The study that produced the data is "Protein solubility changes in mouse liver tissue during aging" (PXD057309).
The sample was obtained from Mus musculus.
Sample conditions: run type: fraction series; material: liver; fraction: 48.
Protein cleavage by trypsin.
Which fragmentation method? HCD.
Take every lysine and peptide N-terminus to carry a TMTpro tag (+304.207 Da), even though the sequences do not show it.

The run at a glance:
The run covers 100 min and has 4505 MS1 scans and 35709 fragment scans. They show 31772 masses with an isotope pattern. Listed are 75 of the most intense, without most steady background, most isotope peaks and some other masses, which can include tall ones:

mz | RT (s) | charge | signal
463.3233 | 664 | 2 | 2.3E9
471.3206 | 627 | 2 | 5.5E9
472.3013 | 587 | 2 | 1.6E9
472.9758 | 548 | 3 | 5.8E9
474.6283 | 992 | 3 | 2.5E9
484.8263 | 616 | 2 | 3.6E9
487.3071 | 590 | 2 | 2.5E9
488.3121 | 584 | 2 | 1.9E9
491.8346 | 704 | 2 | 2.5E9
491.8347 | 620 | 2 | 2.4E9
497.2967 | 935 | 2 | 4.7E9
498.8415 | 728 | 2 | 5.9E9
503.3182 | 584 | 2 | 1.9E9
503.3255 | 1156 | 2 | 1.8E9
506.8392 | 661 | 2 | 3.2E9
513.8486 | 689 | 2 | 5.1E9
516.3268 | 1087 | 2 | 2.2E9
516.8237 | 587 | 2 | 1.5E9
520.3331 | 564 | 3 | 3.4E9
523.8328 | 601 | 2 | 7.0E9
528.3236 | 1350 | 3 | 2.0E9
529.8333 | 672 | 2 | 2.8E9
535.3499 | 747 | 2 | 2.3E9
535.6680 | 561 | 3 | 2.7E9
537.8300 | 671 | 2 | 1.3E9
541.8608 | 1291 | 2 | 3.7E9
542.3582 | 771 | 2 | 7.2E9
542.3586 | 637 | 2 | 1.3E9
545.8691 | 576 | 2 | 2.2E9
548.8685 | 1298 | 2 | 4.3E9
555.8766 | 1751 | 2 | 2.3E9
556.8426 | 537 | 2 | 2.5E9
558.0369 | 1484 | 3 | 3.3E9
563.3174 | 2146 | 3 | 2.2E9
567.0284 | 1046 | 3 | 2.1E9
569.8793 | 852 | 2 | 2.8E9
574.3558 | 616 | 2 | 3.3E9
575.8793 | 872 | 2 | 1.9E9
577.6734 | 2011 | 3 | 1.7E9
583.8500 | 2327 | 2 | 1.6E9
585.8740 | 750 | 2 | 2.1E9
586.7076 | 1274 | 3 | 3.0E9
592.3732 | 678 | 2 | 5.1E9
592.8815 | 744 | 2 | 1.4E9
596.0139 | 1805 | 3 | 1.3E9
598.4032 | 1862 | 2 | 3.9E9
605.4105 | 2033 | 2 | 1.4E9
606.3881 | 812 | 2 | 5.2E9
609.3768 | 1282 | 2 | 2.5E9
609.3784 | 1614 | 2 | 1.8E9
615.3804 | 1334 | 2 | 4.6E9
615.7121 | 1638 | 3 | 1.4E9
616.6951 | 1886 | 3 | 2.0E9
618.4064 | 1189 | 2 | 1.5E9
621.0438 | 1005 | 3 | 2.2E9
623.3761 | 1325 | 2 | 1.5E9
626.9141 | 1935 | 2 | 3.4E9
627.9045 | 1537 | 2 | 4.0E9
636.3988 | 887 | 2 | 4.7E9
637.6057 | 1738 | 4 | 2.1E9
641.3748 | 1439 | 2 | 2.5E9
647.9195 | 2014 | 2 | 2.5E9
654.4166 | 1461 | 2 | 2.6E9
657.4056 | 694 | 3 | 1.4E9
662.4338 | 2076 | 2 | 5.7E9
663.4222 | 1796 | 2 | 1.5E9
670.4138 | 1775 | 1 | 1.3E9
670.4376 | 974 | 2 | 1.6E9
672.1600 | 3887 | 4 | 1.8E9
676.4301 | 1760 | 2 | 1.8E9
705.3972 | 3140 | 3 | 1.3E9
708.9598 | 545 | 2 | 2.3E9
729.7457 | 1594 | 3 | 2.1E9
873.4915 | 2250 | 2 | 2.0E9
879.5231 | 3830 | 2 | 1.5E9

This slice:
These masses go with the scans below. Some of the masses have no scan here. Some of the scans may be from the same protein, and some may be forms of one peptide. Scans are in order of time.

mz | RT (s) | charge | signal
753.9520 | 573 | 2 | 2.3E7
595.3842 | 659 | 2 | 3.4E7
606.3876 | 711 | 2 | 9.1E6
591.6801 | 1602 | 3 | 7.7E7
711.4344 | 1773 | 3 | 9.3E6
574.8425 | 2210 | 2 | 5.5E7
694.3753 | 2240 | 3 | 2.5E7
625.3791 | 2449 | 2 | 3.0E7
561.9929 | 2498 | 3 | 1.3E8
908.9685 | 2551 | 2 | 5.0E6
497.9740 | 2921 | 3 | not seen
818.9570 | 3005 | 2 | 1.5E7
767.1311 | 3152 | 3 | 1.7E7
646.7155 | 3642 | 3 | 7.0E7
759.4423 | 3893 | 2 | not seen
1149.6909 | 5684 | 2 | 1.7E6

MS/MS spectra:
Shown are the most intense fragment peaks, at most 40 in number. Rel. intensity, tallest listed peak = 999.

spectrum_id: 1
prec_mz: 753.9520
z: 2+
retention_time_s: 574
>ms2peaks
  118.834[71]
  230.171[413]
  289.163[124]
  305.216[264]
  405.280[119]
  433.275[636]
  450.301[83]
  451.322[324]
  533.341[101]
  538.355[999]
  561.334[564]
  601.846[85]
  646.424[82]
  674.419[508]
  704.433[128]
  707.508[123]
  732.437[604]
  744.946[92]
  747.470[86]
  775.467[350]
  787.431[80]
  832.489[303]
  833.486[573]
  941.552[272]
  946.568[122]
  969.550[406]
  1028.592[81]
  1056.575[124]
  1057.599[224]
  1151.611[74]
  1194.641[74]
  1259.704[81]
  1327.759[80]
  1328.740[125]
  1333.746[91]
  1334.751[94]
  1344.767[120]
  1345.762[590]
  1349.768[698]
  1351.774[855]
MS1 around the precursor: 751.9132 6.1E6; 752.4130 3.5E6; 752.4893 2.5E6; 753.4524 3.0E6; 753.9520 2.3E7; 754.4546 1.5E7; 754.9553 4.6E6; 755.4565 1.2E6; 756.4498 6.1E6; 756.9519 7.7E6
Leading candidate: QQLTGHSK - 99%
Labelled peaks:
tag ion: 305.216
a1: 405.280
b1: 433.275
y1: 451.322
a2: 533.341
y2: 538.355
b2: 561.334
a3: 646.424
b3: 674.419
y4: 732.437
parent-H2O(2+): 744.946
a4: 747.470
b4: 775.467
b5: 832.489
y5: 833.486
a6: 941.552
y6: 946.568
b6: 969.550
a7: 1028.592
b7: 1056.575
y7-NH3: 1057.599

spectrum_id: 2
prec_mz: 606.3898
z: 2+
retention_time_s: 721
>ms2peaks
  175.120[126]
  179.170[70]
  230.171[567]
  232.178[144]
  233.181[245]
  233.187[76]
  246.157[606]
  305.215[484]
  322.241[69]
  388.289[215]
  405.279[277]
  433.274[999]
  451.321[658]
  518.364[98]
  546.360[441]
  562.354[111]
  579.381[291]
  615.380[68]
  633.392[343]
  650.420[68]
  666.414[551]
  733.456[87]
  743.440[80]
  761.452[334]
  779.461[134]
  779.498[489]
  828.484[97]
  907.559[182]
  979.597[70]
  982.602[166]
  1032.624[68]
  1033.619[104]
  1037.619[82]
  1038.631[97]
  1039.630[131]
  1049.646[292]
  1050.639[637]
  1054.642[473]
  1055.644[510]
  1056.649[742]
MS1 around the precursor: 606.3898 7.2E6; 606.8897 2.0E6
Leading candidate: IGAGASK - 35%; else something unlisted - 65%
Labelled peaks:
tag ion: 305.215
y1: 451.321
a3: 518.364
b3: 546.360
y4: 666.414
a6: 733.456
b6-H2O: 743.440
b6: 761.452

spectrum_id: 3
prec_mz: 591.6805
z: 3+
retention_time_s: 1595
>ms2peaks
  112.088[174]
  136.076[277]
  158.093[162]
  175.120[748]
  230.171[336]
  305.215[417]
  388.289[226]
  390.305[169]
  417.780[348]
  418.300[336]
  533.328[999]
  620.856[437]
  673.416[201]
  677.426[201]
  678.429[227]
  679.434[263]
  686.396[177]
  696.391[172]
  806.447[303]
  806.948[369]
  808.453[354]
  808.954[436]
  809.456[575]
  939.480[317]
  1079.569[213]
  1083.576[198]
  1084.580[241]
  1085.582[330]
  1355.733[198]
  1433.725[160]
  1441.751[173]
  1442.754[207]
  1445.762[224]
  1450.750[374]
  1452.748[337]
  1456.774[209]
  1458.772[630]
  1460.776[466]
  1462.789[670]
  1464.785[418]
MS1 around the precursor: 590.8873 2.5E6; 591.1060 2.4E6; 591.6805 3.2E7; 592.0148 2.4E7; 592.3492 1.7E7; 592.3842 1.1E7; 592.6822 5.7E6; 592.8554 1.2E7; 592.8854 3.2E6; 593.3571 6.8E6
Leading candidate: IDYQDKLNR - 99%
Labelled peaks:
Imm-R-NH3: 112.088
Imm-Y: 136.076
y1-NH3: 158.093
y1: 175.120
tag ion: 305.215
a1: 390.305
y4(2+): 417.780
b1: 418.300
b2: 533.328
y7(2+): 620.856
b6(2+): 686.396
b3: 696.391
b4-H2O: 806.447
b5: 939.480
y8: 1355.733

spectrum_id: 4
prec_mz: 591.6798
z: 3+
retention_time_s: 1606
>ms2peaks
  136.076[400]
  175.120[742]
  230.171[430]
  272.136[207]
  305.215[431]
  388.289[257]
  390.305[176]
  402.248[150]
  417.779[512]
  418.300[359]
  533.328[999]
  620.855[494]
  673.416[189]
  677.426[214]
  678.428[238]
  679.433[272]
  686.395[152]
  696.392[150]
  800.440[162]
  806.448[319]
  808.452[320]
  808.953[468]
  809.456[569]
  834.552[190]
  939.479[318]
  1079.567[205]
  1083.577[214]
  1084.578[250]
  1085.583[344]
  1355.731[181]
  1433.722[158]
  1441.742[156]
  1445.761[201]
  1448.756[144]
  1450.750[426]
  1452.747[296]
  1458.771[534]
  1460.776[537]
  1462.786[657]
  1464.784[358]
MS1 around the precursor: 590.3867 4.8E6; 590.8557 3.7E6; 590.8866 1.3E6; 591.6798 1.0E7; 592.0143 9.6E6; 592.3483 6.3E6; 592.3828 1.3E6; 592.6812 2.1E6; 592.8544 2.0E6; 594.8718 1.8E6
Same precursor as scan 3 and at about the same time. Recurring here: that scan's b2, b3, b5, b6(2+), y1, y4(2+), y7(2+) and y8.
Leading candidate: IDYQDKLNR - 99%
Labelled peaks:
Imm-Y: 136.076
y1: 175.120
y2-NH3: 272.136
tag ion: 305.215
a1: 390.305
y3: 402.248
y4(2+): 417.779
b1: 418.300
b2: 533.328
y7(2+): 620.855
b6(2+): 686.395
b3: 696.392
y4: 834.552
b5: 939.479
y8: 1355.731

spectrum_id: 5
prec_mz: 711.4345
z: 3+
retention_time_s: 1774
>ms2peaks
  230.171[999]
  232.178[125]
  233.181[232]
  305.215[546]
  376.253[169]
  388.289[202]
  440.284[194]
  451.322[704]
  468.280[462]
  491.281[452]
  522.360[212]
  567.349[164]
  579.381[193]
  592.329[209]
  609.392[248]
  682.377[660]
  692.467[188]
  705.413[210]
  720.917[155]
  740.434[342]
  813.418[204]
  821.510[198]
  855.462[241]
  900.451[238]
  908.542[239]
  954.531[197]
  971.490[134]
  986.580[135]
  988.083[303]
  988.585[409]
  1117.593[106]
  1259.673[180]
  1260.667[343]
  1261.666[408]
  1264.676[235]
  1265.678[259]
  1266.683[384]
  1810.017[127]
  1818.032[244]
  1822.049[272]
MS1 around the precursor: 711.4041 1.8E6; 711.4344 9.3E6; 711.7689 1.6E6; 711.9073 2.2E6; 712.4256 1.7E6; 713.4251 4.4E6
Leading candidate: ADTISKSELQK - 99%
Labelled peaks:
tag ion: 305.215
b1: 376.253
y1: 451.322
b2: 491.281
y2: 579.381
b3: 592.329
y3: 692.467
b4: 705.413
b8(2+): 720.917
y4: 821.510
y5: 908.542
Likely interfering peptide: YVDMSAK, 2+, precursor 711.41. Ions: y2 522.360, b2 567.349, y3 609.392, b3 682.377, y4 740.434, b4 813.418, y5 855.462, b5 900.451, y6 954.531, b6 971.490

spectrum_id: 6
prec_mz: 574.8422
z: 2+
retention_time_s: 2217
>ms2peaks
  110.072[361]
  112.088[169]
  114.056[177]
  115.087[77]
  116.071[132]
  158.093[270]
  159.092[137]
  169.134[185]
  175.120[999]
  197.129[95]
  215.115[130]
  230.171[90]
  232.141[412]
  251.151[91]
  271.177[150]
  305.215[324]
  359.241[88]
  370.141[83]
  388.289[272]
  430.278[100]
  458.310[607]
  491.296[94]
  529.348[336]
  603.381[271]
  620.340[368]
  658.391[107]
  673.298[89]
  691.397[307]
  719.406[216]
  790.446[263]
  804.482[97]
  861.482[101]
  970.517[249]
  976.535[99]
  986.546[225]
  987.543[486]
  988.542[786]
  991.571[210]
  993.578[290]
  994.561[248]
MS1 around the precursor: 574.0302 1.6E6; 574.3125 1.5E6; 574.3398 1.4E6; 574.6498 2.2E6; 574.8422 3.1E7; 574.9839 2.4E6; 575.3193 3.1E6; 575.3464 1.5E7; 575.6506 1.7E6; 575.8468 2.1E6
Leading candidate: WEVAALR - 99%
Labelled peaks:
Imm-R-NH3: 112.088
y1-NH3: 158.093
Imm-W: 159.092
y1: 175.120
y2-NH3: 271.177
tag ion: 305.215
y3: 359.241
y4: 430.278
b1: 491.296
y5: 529.348
b2: 620.340
y6: 658.391
b3: 719.406
b4: 790.446
b5: 861.482

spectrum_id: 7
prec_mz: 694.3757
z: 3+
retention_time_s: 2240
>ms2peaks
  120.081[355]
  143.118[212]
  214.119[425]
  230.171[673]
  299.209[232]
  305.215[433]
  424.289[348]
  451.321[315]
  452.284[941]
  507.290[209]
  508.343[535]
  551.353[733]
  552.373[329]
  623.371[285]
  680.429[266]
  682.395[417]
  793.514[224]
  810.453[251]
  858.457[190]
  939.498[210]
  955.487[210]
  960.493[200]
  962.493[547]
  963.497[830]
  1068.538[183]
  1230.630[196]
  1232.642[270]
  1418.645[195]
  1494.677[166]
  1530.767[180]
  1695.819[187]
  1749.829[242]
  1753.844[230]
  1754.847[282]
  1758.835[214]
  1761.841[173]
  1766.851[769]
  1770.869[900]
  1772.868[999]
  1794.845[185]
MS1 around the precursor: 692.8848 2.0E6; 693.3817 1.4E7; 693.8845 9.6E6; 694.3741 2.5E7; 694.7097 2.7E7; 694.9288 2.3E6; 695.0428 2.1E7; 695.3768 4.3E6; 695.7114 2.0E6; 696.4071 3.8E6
Leading candidate: FVMQEEFSRDGK - 99%
Labelled peaks:
Imm-F: 120.081
tag ion: 305.215
a1: 424.289
y1: 451.321
b1: 452.284
y6(2+): 507.290
y2: 508.343
b2: 551.353
y3: 623.371
b3: 682.395
b4: 810.453
b5: 939.498
b6: 1068.538
y10: 1530.767

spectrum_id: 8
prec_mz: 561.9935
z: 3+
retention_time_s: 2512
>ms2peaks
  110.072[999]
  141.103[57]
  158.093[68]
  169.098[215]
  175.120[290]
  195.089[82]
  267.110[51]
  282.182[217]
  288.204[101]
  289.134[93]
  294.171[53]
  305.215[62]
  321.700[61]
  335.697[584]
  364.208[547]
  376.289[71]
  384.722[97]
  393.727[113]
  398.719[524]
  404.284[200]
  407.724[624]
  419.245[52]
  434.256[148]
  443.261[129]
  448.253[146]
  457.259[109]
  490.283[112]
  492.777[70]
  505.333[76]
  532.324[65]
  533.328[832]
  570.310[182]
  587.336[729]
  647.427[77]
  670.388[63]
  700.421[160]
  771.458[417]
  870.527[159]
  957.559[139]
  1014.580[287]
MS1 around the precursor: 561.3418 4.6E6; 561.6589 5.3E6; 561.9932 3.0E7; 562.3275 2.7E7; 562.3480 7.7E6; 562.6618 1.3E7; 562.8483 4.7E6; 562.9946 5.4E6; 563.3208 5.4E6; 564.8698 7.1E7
Leading candidate: VEHGSVALPAIMR - 99%
Labelled peaks:
Imm-H: 110.072
int(PA-CO): 141.103
y1-NH3: 158.093
int(PA): 169.098
y1: 175.120
int(HG): 195.089
int(EH): 267.110
int(ALP): 282.182
y2-NH3: 289.134
y5(2+): 294.171
tag ion: 305.215
b3(2+): 335.697
b4(2+): 364.208
a1: 376.289
b5-H2O(2+): 398.719
b1: 404.284
b5(2+): 407.724
y3: 419.245
b6-H2O(2+): 448.253
b6(2+): 457.259
y4: 490.283
b7(2+): 492.777
a2: 505.333
b2: 533.328
y5-NH3: 570.310
y5: 587.336
b3: 670.388
y6: 700.421
y7: 771.458
y8: 870.527
y9: 957.559
y10: 1014.580

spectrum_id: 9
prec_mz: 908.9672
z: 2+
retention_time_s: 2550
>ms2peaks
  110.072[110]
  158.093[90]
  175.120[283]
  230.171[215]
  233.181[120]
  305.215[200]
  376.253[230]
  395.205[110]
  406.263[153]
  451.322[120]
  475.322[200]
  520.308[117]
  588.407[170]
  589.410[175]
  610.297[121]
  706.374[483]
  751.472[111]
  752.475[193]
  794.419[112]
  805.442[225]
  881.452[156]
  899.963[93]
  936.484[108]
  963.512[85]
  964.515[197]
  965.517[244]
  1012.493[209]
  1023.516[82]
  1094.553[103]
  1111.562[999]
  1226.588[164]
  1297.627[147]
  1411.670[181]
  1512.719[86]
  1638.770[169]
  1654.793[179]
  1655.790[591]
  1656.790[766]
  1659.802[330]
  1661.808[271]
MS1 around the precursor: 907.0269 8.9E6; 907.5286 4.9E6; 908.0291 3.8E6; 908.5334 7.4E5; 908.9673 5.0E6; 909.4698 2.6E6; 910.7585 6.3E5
Leading candidate: TNADVMSALSQGYR - 99%
Labelled peaks:
y1-NH3: 158.093
y1: 175.120
tag ion: 305.215
y3: 395.205
b1: 406.263
b2: 520.308
y5: 610.297
b4: 706.374
y7: 794.419
b5: 805.442
y8: 881.452
parent-H2O(2+): 899.963
b6: 936.484
y9: 1012.493
b7: 1023.516
b8: 1094.553
y10: 1111.562
y11: 1226.588
y12: 1297.627
y13: 1411.670

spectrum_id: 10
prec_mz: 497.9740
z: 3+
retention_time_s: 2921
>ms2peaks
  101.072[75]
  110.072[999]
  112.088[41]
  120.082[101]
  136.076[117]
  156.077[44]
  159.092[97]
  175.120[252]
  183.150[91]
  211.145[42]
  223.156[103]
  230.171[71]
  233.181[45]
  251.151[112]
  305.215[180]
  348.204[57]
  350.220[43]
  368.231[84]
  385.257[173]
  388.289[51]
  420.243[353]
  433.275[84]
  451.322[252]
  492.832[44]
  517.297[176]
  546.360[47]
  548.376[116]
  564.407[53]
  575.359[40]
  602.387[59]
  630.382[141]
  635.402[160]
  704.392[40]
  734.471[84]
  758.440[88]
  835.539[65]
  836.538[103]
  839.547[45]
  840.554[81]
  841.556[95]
Leading candidate: DPLQVHLPLR - 99%
Labelled peaks:
Imm-Q: 101.072
Imm-H: 110.072
Imm-R-NH3: 112.088
y1: 175.120
int(PL-CO): 183.150
int(PL): 211.145
int(HL-CO): 223.156
int(HL): 251.151
tag ion: 305.215
int(HLP): 348.204
int(VHL): 350.220
y3-NH3: 368.231
y3: 385.257
b1: 420.243
b2: 517.297
a3: 602.387
b3: 630.382
y5: 635.402
y6: 734.471
b4: 758.440

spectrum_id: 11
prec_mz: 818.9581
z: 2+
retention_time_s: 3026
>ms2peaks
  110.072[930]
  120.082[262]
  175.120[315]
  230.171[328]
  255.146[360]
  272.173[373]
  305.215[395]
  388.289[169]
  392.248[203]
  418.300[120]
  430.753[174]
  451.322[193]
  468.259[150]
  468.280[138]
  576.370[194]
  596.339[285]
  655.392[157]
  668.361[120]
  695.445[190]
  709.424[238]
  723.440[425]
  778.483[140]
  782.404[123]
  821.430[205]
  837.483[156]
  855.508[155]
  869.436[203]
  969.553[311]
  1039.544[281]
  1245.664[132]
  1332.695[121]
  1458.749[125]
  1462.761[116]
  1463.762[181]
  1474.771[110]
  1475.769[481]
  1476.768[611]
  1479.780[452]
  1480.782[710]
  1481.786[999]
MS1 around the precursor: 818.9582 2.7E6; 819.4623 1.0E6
Leading candidate: SFENSLGINVPR - 99%
Labelled peaks:
Imm-F: 120.082
y1: 175.120
y2-NH3: 255.146
y2: 272.173
tag ion: 305.215
b1: 392.248
y4-NH3: 468.259
y6: 655.392
b3: 668.361
b4: 782.404
y8: 855.508
b5: 869.436
y9: 969.553
b7: 1039.544
y11: 1245.664

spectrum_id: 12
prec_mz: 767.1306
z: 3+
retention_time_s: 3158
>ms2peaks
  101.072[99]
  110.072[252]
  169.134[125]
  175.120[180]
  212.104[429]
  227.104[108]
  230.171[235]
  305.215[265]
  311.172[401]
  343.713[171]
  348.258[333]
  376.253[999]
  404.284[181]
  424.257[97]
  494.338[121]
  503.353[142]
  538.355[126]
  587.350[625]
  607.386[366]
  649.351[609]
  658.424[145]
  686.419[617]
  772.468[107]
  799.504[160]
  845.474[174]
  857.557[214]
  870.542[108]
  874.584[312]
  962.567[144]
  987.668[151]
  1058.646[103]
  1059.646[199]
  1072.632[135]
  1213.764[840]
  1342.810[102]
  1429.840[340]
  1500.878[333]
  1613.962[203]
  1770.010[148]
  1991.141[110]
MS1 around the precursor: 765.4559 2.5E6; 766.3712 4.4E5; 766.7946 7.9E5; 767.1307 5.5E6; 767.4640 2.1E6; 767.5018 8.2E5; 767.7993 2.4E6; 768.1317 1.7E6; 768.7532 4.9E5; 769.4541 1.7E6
Leading candidate: APNVLASEPEIPKGIR - 99%
Labelled peaks:
y1: 175.120
int(PN): 212.104
int(EP): 227.104
tag ion: 305.215
int(PNV): 311.172
a1: 348.258
b1: 376.253
int(PNVL): 424.257
y6(2+): 494.338
b3: 587.350
y8(2+): 607.386
a4: 658.424
b4: 686.419
b5: 799.504
y5-NH3: 857.557
b6: 870.542
y5: 874.584
y15(2+): 962.567
y6: 987.668
y8: 1213.764
y9: 1342.810
y10: 1429.840
y11: 1500.878
y12: 1613.962

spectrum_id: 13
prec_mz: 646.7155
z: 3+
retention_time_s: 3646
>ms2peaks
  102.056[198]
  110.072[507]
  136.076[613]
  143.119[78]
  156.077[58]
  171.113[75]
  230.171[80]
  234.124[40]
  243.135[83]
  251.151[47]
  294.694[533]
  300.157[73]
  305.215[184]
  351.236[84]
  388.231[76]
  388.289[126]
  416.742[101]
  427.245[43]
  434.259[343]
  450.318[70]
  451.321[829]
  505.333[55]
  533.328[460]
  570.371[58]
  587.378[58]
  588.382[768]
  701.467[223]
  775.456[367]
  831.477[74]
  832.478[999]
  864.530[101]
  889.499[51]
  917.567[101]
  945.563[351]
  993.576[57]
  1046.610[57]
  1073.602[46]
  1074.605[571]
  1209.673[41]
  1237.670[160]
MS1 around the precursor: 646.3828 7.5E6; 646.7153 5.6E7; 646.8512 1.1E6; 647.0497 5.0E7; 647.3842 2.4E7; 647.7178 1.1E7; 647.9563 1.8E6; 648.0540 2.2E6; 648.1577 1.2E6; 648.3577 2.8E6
Leading candidate: EVLEGLEYLHK - 99%
Labelled peaks:
Imm-E: 102.056
Imm-H: 110.072
Imm-Y: 136.076
int(GL-CO): 143.119
int(GL): 171.113
int(LE): 243.135
int(LH): 251.151
y2(2+): 294.694
int(LEG): 300.157
tag ion: 305.215
y3(2+): 351.236
b1: 434.259
y1: 451.321
a2: 505.333
b2: 533.328
y2-H2O: 570.371
y2: 588.382
y3: 701.467
b4: 775.456
b5: 832.478
y4: 864.530
a6: 917.567
b6: 945.563
y5: 993.576
a7: 1046.610
b7: 1074.605
a8: 1209.673
b8: 1237.670

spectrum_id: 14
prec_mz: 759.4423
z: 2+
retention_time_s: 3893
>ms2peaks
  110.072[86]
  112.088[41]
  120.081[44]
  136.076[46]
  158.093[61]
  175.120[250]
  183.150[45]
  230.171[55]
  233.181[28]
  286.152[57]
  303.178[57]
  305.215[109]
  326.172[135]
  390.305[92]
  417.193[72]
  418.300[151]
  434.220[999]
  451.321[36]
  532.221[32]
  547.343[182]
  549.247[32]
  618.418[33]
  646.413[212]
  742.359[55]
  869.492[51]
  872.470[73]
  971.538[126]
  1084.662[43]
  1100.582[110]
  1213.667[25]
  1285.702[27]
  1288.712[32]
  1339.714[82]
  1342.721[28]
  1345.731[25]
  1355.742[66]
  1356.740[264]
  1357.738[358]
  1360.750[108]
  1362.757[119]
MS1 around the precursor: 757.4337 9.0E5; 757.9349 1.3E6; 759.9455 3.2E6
Leading candidate: IEVLPIDMGAR - 99%
Labelled peaks:
Imm-R-NH3: 112.088
y1-NH3: 158.093
y1: 175.120
y3-NH3: 286.152
y3: 303.178
tag ion: 305.215
int(PID): 326.172
a1: 390.305
y4-NH3: 417.193
b1: 418.300
y4: 434.220
y5-NH3: 532.221
b2: 547.343
y5: 549.247
a3: 618.418
b3: 646.413
y7-NH3: 742.359
y8: 872.470
y9: 971.538
b7: 1084.662
y10: 1100.582

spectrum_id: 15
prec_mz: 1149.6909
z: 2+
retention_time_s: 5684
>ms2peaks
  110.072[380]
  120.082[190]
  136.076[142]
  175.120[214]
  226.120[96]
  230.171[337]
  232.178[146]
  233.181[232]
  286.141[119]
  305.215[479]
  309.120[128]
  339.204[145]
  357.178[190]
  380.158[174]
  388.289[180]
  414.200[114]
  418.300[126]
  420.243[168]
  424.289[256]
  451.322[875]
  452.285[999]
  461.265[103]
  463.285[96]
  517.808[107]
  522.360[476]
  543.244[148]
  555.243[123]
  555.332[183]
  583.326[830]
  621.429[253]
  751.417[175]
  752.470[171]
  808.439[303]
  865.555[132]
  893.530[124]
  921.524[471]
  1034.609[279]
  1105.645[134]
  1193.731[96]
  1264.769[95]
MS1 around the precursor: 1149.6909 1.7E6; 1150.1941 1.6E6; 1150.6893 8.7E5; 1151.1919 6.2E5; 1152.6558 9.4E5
Leading candidate: FMPAGLIAGASLLMVAK - 99%
Labelled peaks:
Imm-F: 120.082
int(PAG): 226.120
tag ion: 305.215
int(PAGL): 339.204
a1: 424.289
y1: 451.322
b1: 452.285
y2: 522.360
a2: 555.332
b2: 583.326
y3: 621.429
b4: 751.417
y4: 752.470
b5: 808.439
y5: 865.555
a6: 893.530
b6: 921.524
b7: 1034.609
b8: 1105.645
y9: 1193.731
y10: 1264.769

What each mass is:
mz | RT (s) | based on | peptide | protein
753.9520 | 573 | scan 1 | QQLTGHSK | Tln1
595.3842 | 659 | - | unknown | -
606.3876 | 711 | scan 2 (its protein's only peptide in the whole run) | IGAGASK (only a guess) | Arhgap17, if the peptide is right (rests on one peptide)
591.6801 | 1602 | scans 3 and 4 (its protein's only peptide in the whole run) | IDYQDKLNR | Man2b1 (rests on one peptide)
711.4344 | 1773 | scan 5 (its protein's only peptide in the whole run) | ADTISKSELQK | Septin10 (rests on one peptide)
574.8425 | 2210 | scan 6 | WEVAALR | Uqcrc2
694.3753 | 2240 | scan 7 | FVMQEEFSRDGK | Pdia3
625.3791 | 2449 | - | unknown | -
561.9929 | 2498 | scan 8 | VEHGSVALPAIMR | Tln1
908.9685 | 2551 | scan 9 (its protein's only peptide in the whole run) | TNADVMSALSQGYR | Lyn (rests on one peptide)
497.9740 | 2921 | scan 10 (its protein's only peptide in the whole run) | DPLQVHLPLR | Mcu (rests on one peptide)
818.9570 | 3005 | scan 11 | SFENSLGINVPR | Ugp2
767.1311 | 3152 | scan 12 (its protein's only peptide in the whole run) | APNVLASEPEIPKGIR | Ak2 (rests on one peptide)
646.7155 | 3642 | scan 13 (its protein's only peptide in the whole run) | EVLEGLEYLHK | Oxsr1 (rests on one peptide)
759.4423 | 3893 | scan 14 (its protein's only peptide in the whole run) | IEVLPIDMGAR | Usp6nl (rests on one peptide)
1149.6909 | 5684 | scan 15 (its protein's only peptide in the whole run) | FMPAGLIAGASLLMVAK | Tmem14c (rests on one peptide)

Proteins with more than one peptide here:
- Scans 1 and 8: 2 peptides of Talin-1 (Tln1, P26039). These scans cover residues 442-454 and 2267-2274 of its 2541 residues.